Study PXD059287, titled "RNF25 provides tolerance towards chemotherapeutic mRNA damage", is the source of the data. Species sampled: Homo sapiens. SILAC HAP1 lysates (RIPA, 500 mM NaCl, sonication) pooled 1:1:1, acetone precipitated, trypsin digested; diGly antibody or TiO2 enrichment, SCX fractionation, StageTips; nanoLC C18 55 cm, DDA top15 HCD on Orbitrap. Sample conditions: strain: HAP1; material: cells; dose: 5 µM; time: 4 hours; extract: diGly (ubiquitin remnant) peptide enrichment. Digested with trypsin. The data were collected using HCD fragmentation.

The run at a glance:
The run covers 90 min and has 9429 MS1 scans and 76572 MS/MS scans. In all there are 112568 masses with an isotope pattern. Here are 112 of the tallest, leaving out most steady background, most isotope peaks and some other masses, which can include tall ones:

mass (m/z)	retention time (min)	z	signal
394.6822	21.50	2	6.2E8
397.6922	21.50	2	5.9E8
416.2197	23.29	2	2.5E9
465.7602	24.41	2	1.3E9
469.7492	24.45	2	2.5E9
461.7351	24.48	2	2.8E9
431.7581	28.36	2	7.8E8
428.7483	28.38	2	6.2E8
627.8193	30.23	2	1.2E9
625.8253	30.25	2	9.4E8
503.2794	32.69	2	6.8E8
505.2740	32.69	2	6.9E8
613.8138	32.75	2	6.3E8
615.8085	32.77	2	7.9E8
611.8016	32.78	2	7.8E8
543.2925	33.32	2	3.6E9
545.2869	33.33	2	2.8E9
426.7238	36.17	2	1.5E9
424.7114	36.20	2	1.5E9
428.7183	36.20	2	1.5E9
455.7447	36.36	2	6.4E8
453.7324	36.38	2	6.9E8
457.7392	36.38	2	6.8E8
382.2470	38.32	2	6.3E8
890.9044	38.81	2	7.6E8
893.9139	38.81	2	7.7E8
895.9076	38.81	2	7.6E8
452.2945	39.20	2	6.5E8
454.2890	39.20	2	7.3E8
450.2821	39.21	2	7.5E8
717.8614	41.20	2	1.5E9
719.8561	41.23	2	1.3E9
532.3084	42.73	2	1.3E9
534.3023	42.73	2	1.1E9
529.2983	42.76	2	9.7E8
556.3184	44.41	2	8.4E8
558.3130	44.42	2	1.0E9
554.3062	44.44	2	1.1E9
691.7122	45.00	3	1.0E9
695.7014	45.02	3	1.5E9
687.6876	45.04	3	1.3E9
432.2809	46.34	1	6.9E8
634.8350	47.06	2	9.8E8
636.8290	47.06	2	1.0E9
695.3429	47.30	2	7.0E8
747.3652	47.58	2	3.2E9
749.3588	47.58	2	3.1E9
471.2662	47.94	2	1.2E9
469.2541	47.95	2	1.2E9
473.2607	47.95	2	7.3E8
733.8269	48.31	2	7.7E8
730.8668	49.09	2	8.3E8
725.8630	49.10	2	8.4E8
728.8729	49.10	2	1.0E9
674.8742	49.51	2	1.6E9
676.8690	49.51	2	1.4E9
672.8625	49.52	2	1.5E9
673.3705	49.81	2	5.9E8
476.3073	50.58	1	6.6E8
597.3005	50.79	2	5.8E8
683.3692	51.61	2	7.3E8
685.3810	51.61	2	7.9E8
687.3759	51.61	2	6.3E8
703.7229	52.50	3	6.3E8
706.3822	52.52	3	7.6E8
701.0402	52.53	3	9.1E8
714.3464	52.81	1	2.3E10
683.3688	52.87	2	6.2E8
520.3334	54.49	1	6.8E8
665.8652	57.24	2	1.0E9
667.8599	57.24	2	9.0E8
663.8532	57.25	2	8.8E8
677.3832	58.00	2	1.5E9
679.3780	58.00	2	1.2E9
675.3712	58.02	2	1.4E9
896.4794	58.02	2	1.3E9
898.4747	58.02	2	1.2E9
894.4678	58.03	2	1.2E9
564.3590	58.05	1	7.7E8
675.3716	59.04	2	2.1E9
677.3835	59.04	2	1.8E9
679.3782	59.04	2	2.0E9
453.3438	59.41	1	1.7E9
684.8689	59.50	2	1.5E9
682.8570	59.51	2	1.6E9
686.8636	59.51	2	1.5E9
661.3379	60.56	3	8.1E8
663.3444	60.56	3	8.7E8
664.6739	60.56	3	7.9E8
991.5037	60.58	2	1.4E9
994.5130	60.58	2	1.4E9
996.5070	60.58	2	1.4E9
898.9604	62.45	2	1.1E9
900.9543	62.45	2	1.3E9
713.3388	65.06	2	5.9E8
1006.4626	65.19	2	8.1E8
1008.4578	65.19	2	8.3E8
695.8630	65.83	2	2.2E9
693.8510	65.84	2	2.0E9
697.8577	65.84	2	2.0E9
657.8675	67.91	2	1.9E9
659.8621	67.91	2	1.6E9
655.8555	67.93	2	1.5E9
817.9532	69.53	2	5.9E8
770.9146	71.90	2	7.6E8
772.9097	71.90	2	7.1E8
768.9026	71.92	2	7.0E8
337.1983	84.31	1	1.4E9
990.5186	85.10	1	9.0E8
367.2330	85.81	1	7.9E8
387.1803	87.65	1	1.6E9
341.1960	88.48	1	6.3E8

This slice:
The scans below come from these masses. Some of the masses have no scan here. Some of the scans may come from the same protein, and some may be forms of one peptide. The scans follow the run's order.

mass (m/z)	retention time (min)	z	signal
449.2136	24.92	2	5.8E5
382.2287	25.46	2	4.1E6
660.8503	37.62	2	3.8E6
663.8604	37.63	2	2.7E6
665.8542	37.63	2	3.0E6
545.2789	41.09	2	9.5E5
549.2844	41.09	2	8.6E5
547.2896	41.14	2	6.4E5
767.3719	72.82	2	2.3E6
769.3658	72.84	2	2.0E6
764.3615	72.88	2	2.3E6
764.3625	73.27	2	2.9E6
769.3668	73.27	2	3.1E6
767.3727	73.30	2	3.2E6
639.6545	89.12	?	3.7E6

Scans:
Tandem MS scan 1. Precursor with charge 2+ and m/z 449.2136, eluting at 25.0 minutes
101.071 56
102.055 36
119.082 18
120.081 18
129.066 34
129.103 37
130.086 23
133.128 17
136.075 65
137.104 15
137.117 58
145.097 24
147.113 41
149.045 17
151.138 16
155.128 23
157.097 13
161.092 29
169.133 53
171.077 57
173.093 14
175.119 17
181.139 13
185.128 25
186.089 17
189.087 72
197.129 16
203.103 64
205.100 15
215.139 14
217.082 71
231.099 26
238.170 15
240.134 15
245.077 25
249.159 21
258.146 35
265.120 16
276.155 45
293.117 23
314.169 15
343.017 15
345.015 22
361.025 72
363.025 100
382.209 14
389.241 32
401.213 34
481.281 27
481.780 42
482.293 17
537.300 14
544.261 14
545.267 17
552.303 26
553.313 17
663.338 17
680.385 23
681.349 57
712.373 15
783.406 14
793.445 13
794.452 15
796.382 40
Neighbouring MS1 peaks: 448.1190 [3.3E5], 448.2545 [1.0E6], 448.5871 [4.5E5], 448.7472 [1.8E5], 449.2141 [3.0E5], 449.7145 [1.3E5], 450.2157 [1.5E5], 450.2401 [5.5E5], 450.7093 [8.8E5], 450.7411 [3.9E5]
ID: TDEYLEK, 99%
From: Sphingomyelin phosphodiesterase 4 (SMPD4, Q9NXE4)
Peak assignments: 102.055 is E immonium, 129.103 is y1-H2O, 130.086 is y1-NH3, 136.075 is Y immonium, 147.113 is y1, 189.087 is a2, 217.082 is b2, 258.146 is y2-H2O, 276.155 is y2, 389.241 is y3, 552.303 is y4, 663.338 is y5-H2O, 681.349 is y5, 796.382 is y6

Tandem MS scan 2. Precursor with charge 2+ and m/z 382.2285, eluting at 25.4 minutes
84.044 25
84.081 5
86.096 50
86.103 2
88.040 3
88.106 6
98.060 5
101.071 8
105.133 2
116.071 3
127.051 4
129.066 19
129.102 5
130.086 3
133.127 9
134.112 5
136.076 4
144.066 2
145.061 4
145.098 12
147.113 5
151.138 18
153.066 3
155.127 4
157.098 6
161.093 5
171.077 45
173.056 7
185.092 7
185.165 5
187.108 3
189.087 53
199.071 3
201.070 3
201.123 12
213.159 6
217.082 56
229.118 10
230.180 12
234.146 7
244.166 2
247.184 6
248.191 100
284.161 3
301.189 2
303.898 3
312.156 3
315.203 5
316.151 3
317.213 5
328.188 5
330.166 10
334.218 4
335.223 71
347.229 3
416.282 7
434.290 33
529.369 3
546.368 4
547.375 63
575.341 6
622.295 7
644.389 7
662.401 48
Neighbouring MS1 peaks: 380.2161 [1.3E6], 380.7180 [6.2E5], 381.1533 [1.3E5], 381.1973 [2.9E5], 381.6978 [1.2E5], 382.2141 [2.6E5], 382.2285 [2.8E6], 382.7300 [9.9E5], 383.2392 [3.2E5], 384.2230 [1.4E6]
ID: TDLVSPK[Label:2H(4)], 99%
From: Sphingomyelin phosphodiesterase 4 (SMPD4, Q9NXE4)
Peak assignments: 86.096 is L/I immonium, 88.040 is D immonium, 133.127 is y1-H2O, 134.112 is y1-NH3, 151.138 is y1, 157.098 is internal SP-CO, 185.092 is internal SP, 185.165 is internal LV-CO, 187.108 is internal VS, 189.087 is a2, 199.071 is b2-H2O, 201.123 is internal DL-CO, 213.159 is internal LV, 217.082 is b2, 229.118 is internal DL, 230.180 is y2-H2O, 248.191 is y2, 284.161 is internal VSP, 312.156 is b3-H2O, 317.213 is y3-H2O, 328.188 is internal DLV, 330.166 is b3, 335.223 is y3, 416.282 is y4-H2O, 434.290 is y4, 529.369 is y5-H2O, 547.375 is y5, 644.389 is y6-H2O, 662.401 is y6

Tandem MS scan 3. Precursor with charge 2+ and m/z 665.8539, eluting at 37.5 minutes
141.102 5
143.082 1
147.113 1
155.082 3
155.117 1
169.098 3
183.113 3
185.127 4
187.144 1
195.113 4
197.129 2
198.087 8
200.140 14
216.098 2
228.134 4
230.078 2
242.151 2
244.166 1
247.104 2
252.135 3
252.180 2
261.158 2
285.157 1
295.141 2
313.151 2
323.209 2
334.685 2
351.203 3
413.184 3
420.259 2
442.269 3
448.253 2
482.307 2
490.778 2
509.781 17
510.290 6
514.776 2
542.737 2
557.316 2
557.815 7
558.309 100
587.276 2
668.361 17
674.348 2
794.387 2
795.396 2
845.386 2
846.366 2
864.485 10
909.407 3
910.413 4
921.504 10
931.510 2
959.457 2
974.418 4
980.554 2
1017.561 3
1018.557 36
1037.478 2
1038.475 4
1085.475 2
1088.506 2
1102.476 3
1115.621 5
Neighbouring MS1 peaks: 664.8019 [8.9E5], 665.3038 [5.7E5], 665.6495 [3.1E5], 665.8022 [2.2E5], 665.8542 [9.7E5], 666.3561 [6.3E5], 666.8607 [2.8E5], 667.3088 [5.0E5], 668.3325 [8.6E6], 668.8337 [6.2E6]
ID: GSAPPGPVPEGSIR[Label:13C(6)15N(4)], 99%
From: Glutathione S-transferase omega-1 (GSTO1, P78417)
Peak assignments: 141.102 is internal AP-CO, 155.082 is internal PG, 169.098 is internal AP, 185.127 is y1, 195.113 is internal PP, 197.129 is internal PV, 198.087 is b3-H2O, 216.098 is b3, 252.135 is internal PPG, 285.157 is a4, 295.141 is b4-H2O, 313.151 is b4, 351.203 is internal PGPV, 442.269 is y4, 448.253 is internal PPGPV, 509.781 is y10++, 558.309 is y11++, 668.361 is y6, 864.485 is y8, 921.504 is y9, 1018.557 is y10

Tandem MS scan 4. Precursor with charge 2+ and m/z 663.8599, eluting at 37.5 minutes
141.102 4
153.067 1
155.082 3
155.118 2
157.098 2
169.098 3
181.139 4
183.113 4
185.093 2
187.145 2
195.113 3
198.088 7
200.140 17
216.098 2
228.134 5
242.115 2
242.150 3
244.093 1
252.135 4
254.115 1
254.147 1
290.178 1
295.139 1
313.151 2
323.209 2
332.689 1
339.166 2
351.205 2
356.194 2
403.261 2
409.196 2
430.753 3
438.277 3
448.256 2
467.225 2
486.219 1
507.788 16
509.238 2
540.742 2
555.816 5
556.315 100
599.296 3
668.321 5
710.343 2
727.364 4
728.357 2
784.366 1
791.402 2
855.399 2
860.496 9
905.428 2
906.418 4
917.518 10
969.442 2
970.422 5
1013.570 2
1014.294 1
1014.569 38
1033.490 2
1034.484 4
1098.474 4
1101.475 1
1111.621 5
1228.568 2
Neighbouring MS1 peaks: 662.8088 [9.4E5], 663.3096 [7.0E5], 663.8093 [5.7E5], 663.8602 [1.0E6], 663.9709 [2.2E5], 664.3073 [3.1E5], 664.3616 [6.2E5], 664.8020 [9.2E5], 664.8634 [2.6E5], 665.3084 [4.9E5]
Against scan 3, this peptide measures about 3.99 Da lighter. Shared peaks include that scan's b3 and b4. Shifted by that mass: scan 3's y1 to 181.139, y4 to 438.277, y8 to 860.496, y9 to 917.518, y10 to 1014.569.
ID: GSAPPGPVPEGSIR[Label:13C(6)], 99%
From: Glutathione S-transferase omega-1 (GSTO1, P78417)
Peak assignments: 141.102 is internal AP-CO, 155.082 is internal PG, 169.098 is internal AP, 181.139 is y1, 195.113 is internal PP, 198.088 is b3-H2O, 216.098 is b3, 252.135 is internal PPG, 295.139 is b4-H2O, 313.151 is b4, 351.205 is internal PGPV, 430.753 is y8++, 438.277 is y4, 448.256 is internal PPGPV, 467.225 is b6, 507.788 is y10++, 556.315 is y11++, 860.496 is y8, 917.518 is y9, 1014.569 is y10, 1033.490 is b12, 1111.621 is y11

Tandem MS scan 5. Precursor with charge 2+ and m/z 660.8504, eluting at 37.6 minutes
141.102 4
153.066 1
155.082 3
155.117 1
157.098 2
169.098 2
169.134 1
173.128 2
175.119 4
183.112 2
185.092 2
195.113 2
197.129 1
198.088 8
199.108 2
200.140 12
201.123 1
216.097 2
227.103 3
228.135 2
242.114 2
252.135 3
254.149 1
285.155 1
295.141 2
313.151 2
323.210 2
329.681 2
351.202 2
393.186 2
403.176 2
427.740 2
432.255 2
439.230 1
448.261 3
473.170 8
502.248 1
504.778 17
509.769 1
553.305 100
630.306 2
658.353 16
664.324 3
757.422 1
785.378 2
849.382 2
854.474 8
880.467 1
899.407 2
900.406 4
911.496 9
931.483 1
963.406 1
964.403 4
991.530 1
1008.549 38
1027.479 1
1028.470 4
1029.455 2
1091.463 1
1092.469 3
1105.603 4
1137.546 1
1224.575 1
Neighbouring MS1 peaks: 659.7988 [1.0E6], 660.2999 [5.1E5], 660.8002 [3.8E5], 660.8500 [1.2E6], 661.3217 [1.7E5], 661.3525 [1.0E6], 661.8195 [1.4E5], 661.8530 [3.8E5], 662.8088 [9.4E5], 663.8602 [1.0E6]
Relative to scan 4, this peptide measures about 6.02 Da lighter. Recurring here: that scan's b3 and b4. Moved by the same mass, divided by the ion's charge: that scan's y1 to 175.119, y4 to 432.255, y8 to 854.474, y8++ to 427.740, y9 to 911.496.
ID: GSAPPGPVPEGSIR, 99%
From: Glutathione S-transferase omega-1 (GSTO1, P78417)
Peak assignments: 141.102 is internal AP-CO, 155.082 is internal PG, 169.098 is internal AP, 169.134 is internal PV-CO, 173.128 is internal SI-CO, 175.119 is y1, 183.112 is internal SI-H2O, 195.113 is internal PP, 197.129 is internal PV, 198.088 is b3-H2O, 199.108 is internal PE-CO, 201.123 is internal SI, 216.097 is b3, 227.103 is internal PE, 252.135 is internal PPG, 254.149 is internal GPV, 285.155 is a4, 295.141 is b4-H2O, 313.151 is b4, 351.202 is internal PGPV, 427.740 is y8++, 432.255 is y4, 504.778 is y10++, 553.305 is y11++, 658.353 is y6, 757.422 is y7, 854.474 is y8, 911.496 is y9, 991.530 is y10-NH3, 1008.549 is y10, 1105.603 is y11

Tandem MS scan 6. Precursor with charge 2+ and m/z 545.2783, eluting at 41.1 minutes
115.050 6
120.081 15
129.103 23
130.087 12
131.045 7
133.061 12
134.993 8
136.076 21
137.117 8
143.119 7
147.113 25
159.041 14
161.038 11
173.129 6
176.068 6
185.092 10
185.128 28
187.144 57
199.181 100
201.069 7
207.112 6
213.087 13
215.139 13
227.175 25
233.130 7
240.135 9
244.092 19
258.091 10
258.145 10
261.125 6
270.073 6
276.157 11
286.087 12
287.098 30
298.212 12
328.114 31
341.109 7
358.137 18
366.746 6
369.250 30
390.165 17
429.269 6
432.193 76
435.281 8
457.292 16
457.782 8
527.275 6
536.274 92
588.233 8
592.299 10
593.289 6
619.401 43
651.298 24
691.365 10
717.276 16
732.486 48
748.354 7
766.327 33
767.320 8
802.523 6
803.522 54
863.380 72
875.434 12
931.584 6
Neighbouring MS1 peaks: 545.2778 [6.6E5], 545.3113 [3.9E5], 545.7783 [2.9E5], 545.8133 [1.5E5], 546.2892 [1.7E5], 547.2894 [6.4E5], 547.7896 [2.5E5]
ID: LLPDDPYEK, 99%
From: Glutathione S-transferase omega-1 (GSTO1, P78417)
Peak assignments: 129.103 is y1-H2O, 130.087 is y1-NH3, 136.076 is Y immonium, 147.113 is y1, 185.092 is internal PD-CO, 199.181 is a2, 213.087 is internal PD, 227.175 is b2, 233.130 is internal PY-CO, 258.145 is y2-H2O, 261.125 is internal PY, 276.157 is y2, 328.114 is internal PDD, 390.165 is internal PYE, 432.193 is y7++, 536.274 is y4, 588.233 is internal PDDPY, 651.298 is y5, 717.276 is internal PDDPYE, 766.327 is y6, 863.380 is y7

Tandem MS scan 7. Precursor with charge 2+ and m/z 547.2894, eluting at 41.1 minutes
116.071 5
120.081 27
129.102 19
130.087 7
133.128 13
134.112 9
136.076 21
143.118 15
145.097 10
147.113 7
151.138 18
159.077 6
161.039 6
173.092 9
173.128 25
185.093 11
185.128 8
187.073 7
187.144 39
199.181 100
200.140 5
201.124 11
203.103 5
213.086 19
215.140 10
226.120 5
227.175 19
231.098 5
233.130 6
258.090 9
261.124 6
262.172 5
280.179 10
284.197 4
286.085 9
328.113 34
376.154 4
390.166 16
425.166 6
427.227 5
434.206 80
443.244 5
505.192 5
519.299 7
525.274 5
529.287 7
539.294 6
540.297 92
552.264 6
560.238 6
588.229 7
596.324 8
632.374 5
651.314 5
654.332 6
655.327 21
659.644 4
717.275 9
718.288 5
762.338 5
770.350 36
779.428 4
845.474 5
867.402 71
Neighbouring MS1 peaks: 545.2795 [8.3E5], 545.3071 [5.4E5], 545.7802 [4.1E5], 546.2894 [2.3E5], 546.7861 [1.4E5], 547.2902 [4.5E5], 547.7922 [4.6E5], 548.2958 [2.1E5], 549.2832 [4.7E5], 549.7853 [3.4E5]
Against scan 6, the neutral mass is about 4.02 Da heavier. Recurring here: that scan's b2. Moved by the same mass: that scan's y1 to 151.138, y2 to 280.179, y4 to 540.297, y5 to 655.327, y6 to 770.350.
ID: LLPDDPYEK[Label:2H(4)], 99%
From: Glutathione S-transferase omega-1 (GSTO1, P78417)
Peak assignments: 133.128 is y1-H2O, 134.112 is y1-NH3, 136.076 is Y immonium, 151.138 is y1, 185.093 is internal PD-CO, 199.181 is a2, 213.086 is internal PD, 227.175 is b2, 233.130 is internal PY-CO, 261.124 is internal PY, 262.172 is y2-H2O, 280.179 is y2, 328.113 is internal PDD, 390.166 is internal PYE, 425.166 is internal PDDP, 434.206 is y7++, 443.244 is y3, 505.192 is internal DPYE, 540.297 is y4, 588.229 is internal PDDPY, 655.327 is y5, 717.275 is internal PDDPYE, 770.350 is y6, 867.402 is y7

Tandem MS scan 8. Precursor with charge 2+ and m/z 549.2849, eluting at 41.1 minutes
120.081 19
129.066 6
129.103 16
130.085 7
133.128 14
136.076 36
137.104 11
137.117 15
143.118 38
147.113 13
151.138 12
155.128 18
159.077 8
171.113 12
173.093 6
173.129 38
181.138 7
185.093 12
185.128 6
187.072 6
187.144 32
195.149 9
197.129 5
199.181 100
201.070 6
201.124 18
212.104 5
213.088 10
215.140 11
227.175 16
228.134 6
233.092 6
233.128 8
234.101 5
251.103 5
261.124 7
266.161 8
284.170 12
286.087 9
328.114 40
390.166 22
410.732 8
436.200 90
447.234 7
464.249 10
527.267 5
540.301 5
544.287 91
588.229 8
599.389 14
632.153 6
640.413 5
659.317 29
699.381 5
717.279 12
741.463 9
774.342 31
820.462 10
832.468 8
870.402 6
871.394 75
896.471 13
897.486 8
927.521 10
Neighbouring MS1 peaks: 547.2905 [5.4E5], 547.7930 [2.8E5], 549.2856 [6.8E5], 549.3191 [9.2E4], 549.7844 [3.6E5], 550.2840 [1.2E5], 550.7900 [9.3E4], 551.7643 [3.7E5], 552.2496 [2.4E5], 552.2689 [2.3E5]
Relative to scan 6, this peptide measures about 8.01 Da heavier. Recurring here: scan 6's b2. Moved by the same mass: that scan's y1 to 155.128, y2 to 284.170, y4 to 544.287, y5 to 659.317, y6 to 774.342.
ID: LLPDDPYEK[Label:13C(6)15N(2)], 99%
From: Glutathione S-transferase omega-1 (GSTO1, P78417)
Peak assignments: 136.076 is Y immonium, 137.117 is y1-H2O, 155.128 is y1, 185.093 is internal PD-CO, 199.181 is a2, 213.088 is internal PD, 227.175 is b2, 233.128 is internal PY-CO, 261.124 is internal PY, 266.161 is y2-H2O, 284.170 is y2, 328.114 is internal PDD, 390.166 is internal PYE, 436.200 is y7++, 447.234 is y3, 544.287 is y4, 588.229 is internal PDDPY, 659.317 is y5, 717.279 is internal PDDPYE, 774.342 is y6, 871.394 is y7

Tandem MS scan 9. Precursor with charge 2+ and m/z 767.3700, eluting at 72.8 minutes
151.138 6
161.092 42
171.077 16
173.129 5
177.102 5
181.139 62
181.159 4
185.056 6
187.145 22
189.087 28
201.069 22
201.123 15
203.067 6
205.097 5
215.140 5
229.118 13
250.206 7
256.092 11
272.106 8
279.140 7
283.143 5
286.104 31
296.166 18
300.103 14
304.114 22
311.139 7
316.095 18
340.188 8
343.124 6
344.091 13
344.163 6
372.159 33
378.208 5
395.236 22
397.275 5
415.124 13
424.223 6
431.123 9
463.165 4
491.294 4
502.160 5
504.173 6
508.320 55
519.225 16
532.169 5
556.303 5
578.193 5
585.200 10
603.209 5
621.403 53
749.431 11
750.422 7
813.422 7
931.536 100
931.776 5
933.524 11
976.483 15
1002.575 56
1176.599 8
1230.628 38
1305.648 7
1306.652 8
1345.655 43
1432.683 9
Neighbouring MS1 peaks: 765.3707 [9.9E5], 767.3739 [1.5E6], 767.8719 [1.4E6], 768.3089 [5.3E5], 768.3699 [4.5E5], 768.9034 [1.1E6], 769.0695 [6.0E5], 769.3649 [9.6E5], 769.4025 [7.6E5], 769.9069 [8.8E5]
ID: TSDC[+125.0477]AYFILVDR[+6.0201], 90%
From: Sphingomyelin phosphodiesterase 4 (SMPD4, Q9NXE4)
Peak assignments: 161.092 is a2, 171.077 is b2-H2O, 181.139 is y1, 185.056 is internal SD-H2O, 189.087 is b2, 203.067 is internal SD, 272.106 is internal C[+125.0477]A-CO, 279.140 is y2-NH3, 283.143 is internal YF-CO, 286.104 is b3-H2O, 296.166 is y2, 300.103 is internal C[+125.0477]A, 304.114 is b3, 311.139 is internal YF, 316.095 is internal DC[+125.0477]-CO, 344.091 is internal DC[+125.0477], 378.208 is y3-NH3, 395.236 is y3, 424.223 is internal YFI, 431.123 is internal SDC[+125.0477], 463.165 is internal C[+125.0477]AY, 491.294 is y4-NH3, 502.160 is internal SDC[+125.0477]A, 504.173 is a4, 508.320 is y4, 532.169 is b4, 578.193 is internal DC[+125.0477]AY, 585.200 is b5-H2O, 603.209 is b5, 621.403 is y5, 931.536 is y7, 1002.575 is y8, 1230.628 is y9, 1345.655 is y10, 1432.683 is y11

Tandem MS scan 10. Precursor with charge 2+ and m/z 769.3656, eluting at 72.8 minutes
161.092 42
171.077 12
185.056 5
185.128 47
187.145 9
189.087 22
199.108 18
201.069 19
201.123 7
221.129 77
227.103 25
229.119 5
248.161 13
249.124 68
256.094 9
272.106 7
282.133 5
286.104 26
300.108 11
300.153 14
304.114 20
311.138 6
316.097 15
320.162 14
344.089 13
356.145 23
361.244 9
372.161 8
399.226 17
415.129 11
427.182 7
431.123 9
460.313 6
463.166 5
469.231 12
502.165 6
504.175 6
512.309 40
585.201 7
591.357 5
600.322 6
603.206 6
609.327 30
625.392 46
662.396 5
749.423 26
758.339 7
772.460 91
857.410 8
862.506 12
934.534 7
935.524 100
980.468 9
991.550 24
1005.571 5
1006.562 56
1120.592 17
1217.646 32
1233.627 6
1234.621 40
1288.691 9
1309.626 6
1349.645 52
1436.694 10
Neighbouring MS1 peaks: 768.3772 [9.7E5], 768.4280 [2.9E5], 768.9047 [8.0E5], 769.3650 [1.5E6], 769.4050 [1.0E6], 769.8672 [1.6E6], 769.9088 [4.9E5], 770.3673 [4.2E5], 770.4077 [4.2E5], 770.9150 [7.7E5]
Against scan 9, this peptide measures about 3.99 Da heavier. Shared peaks include scan 9's b2, b3 and b5. Shifted by that mass: scan 9's y1 to 185.128, y2 to 300.153, y3 to 399.226, y4 to 512.309, y5 to 625.392.
ID: TSDC[+125.0477]AYFILVDR[+10.0083], 90%
From: Sphingomyelin phosphodiesterase 4 (SMPD4, Q9NXE4)
Peak assignments: 161.092 is a2, 171.077 is b2-H2O, 185.128 is y1, 189.087 is b2, 286.104 is b3-H2O, 300.153 is y2, 304.114 is b3, 311.138 is internal YF, 316.097 is internal DC[+125.0477]-CO, 344.089 is internal DC[+125.0477], 399.226 is y3, 415.129 is internal DC[+125.0477]A, 431.123 is internal SDC[+125.0477], 463.166 is internal C[+125.0477]AY, 502.165 is internal SDC[+125.0477]A, 512.309 is y4, 585.201 is b5-H2O, 603.206 is b5, 625.392 is y5, 772.460 is y6, 935.524 is y7, 1006.562 is y8, 1234.621 is y9, 1349.645 is y10

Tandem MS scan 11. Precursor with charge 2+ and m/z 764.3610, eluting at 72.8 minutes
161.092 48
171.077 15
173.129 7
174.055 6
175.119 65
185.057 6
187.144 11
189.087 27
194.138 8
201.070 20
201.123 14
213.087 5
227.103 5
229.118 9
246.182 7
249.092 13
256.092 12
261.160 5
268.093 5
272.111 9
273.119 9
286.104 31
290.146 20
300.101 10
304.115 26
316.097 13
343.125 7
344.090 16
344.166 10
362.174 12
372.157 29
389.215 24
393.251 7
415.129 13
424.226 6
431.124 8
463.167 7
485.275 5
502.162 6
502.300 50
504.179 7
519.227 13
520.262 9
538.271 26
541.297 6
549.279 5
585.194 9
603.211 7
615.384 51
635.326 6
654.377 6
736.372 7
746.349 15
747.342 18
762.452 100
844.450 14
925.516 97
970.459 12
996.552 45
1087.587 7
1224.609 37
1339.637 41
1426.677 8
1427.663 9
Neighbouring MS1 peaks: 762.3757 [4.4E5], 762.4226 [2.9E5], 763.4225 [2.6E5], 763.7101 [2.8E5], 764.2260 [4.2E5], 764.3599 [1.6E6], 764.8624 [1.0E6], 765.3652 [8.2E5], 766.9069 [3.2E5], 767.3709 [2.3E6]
Compared with scan 9, the neutral mass is about 6.02 Da lighter. Recurring here: that scan's b2, b3 and b5. Shifted by that mass: scan 9's y1 to 175.119, y2 to 290.146, y3 to 389.215, y4 to 502.300, y5 to 615.384.
ID: TSDC[+125.0477]AYFILVDR, 90%
From: Sphingomyelin phosphodiesterase 4 (SMPD4, Q9NXE4)
Peak assignments: 161.092 is a2, 171.077 is b2-H2O, 175.119 is y1, 189.087 is b2, 261.160 is internal FI, 273.119 is y2-NH3, 286.104 is b3-H2O, 290.146 is y2, 300.101 is internal C[+125.0477]A, 304.115 is b3, 316.097 is internal DC[+125.0477]-CO, 344.090 is internal DC[+125.0477], 389.215 is y3, 415.129 is internal DC[+125.0477]A, 424.226 is internal YFI, 431.124 is internal SDC[+125.0477], 463.167 is internal C[+125.0477]AY, 485.275 is y4-NH3, 502.162 is internal SDC[+125.0477]A, 502.300 is y4, 585.194 is b5-H2O, 603.211 is b5, 615.384 is y5, 762.452 is y6, 925.516 is y7, 996.552 is y8, 1224.609 is y9, 1339.637 is y10, 1426.677 is y11

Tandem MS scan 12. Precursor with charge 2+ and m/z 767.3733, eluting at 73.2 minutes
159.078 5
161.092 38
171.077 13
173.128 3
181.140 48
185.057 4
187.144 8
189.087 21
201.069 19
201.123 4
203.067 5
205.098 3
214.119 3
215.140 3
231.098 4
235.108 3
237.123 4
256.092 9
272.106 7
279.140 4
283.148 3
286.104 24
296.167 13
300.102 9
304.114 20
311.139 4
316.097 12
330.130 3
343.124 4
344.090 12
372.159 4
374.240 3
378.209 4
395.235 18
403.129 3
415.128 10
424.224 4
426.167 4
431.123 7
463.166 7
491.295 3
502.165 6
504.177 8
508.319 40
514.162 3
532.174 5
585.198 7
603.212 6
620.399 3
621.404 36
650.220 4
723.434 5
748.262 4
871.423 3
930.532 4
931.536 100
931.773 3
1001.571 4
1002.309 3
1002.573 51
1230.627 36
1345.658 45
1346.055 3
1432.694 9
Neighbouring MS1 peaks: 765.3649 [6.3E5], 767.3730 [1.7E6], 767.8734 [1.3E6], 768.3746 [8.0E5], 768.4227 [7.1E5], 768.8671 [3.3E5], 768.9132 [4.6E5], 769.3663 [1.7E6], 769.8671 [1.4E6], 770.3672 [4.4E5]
Same precursor as scan 9 and at about the same time. Recurring here: scan 9's y3, y4, y5, y7, y8, y9, y10 and y11.
ID: TSDC[+125.0477]AYFILVDR[+6.0201], 90%
From: Sphingomyelin phosphodiesterase 4 (SMPD4, Q9NXE4)
Peak assignments: 161.092 is a2, 171.077 is b2-H2O, 181.140 is y1, 185.057 is internal SD-H2O, 189.087 is b2, 203.067 is internal SD, 235.108 is internal AY, 272.106 is internal C[+125.0477]A-CO, 279.140 is y2-NH3, 286.104 is b3-H2O, 296.167 is y2, 300.102 is internal C[+125.0477]A, 304.114 is b3, 311.139 is internal YF, 316.097 is internal DC[+125.0477]-CO, 344.090 is internal DC[+125.0477], 378.209 is y3-NH3, 395.235 is y3, 415.128 is internal DC[+125.0477]A, 424.224 is internal YFI, 431.123 is internal SDC[+125.0477], 463.166 is internal C[+125.0477]AY, 491.295 is y4-NH3, 504.177 is a4, 508.319 is y4, 514.162 is b4-H2O, 532.174 is b4, 585.198 is b5-H2O, 603.212 is b5, 621.404 is y5, 748.262 is b6-H2O, 931.536 is y7, 1002.573 is y8, 1230.627 is y9, 1345.658 is y10, 1432.694 is y11

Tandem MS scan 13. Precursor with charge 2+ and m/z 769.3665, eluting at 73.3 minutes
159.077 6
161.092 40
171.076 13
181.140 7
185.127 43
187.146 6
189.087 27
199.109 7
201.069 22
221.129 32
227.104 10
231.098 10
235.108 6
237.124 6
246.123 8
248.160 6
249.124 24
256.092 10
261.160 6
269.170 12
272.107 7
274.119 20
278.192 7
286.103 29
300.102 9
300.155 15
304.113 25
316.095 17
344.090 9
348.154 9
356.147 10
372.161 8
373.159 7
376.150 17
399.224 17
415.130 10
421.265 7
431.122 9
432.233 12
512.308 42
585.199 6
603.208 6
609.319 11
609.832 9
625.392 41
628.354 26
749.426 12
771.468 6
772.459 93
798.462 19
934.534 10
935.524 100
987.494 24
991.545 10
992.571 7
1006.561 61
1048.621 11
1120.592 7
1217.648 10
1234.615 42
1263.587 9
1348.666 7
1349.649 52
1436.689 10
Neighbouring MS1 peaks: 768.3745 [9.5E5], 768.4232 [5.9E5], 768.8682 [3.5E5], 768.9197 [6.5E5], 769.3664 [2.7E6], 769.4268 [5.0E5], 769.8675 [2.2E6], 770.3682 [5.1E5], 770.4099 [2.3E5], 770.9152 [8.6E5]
Same precursor as scan 10 and at about the same time. The peaks in common include scan 10's y3, y4, y5, y6, y7, y8, y9 and y10.
ID: TSDC[+125.0477]AYFILVDR[+10.0083], 90%
From: Sphingomyelin phosphodiesterase 4 (SMPD4, Q9NXE4)
Peak assignments: 161.092 is a2, 171.076 is b2-H2O, 185.127 is y1, 189.087 is b2, 235.108 is internal AY, 261.160 is internal FI, 272.107 is internal C[+125.0477]A-CO, 286.103 is b3-H2O, 300.102 is internal C[+125.0477]A, 300.155 is y2, 304.113 is b3, 316.095 is internal DC[+125.0477]-CO, 344.090 is internal DC[+125.0477], 399.224 is y3, 415.130 is internal DC[+125.0477]A, 431.122 is internal SDC[+125.0477], 512.308 is y4, 585.199 is b5-H2O, 603.208 is b5, 625.392 is y5, 772.459 is y6, 935.524 is y7, 1006.561 is y8, 1234.615 is y9, 1349.649 is y10, 1436.689 is y11

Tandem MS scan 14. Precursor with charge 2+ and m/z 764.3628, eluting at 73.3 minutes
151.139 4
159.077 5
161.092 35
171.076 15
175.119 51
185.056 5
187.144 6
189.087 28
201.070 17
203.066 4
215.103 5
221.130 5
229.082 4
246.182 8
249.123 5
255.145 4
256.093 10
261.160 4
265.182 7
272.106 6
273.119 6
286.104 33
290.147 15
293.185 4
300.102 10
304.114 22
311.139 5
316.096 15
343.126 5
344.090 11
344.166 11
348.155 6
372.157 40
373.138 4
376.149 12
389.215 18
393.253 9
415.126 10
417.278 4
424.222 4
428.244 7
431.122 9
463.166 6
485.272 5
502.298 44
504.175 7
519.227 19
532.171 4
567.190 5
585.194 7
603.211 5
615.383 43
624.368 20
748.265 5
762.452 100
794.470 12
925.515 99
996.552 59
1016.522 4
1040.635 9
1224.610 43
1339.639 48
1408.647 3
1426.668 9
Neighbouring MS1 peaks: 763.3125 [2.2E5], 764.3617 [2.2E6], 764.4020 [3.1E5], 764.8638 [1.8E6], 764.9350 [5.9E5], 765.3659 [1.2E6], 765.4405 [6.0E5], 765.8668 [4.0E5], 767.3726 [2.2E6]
Same precursor as scan 11 and at about the same time. Shared peaks include that scan's y4, y5, y6, y7, y8, y9, y10 and y11.
ID: TSDC[+125.0477]AYFILVDR, 90%
From: Sphingomyelin phosphodiesterase 4 (SMPD4, Q9NXE4)
Peak assignments: 161.092 is a2, 171.076 is b2-H2O, 175.119 is y1, 185.056 is internal SD-H2O, 189.087 is b2, 203.066 is internal SD, 215.103 is internal VD, 261.160 is internal FI, 272.106 is internal C[+125.0477]A-CO, 273.119 is y2-NH3, 286.104 is b3-H2O, 290.147 is y2, 300.102 is internal C[+125.0477]A, 304.114 is b3, 311.139 is internal YF, 316.096 is internal DC[+125.0477]-CO, 344.090 is internal DC[+125.0477], 389.215 is y3, 415.126 is internal DC[+125.0477]A, 424.222 is internal YFI, 431.122 is internal SDC[+125.0477], 463.166 is internal C[+125.0477]AY, 485.272 is y4-NH3, 502.298 is y4, 504.175 is a4, 532.171 is b4, 585.194 is b5-H2O, 603.211 is b5, 615.383 is y5, 748.265 is b6-H2O, 762.452 is y6, 925.515 is y7, 996.552 is y8, 1224.610 is y9, 1339.639 is y10, 1408.647 is y11-H2O, 1426.668 is y11

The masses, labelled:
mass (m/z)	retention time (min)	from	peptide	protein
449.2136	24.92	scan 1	TDEYLEK	SMPD4
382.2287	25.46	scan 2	TDLVSPK[Label:2H(4)]	SMPD4
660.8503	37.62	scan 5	GSAPPGPVPEGSIR	GSTO1
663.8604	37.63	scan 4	GSAPPGPVPEGSIR[Label:13C(6)]	GSTO1
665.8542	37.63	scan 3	GSAPPGPVPEGSIR[Label:13C(6)15N(4)]	GSTO1
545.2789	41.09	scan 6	LLPDDPYEK	GSTO1
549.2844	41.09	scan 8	LLPDDPYEK[Label:13C(6)15N(2)]	GSTO1
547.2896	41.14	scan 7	LLPDDPYEK[Label:2H(4)]	GSTO1
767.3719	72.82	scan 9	TSDC[+125.0477]AYFILVDR[+6.0201]	SMPD4
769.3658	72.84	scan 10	TSDC[+125.0477]AYFILVDR[+10.0083]	SMPD4
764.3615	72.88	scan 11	TSDC[+125.0477]AYFILVDR	SMPD4
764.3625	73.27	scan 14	TSDC[+125.0477]AYFILVDR	SMPD4
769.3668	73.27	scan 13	TSDC[+125.0477]AYFILVDR[+10.0083]	SMPD4
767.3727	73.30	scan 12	TSDC[+125.0477]AYFILVDR[+6.0201]	SMPD4
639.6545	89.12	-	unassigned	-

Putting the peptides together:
- Scans 1, 2, 9, 10, 11, 12, 13 and 14: 3 peptides of Sphingomyelin phosphodiesterase 4 (SMPD4, Q9NXE4). These scans cover residues 218-229, 494-500 and 654-660 of its 866 residues.
- Scans 3, 4, 5, 6, 7 and 8: 2 peptides of Glutathione S-transferase omega-1 (GSTO1, P78417). These scans cover residues 12-25 and 102-110 of its 241 residues.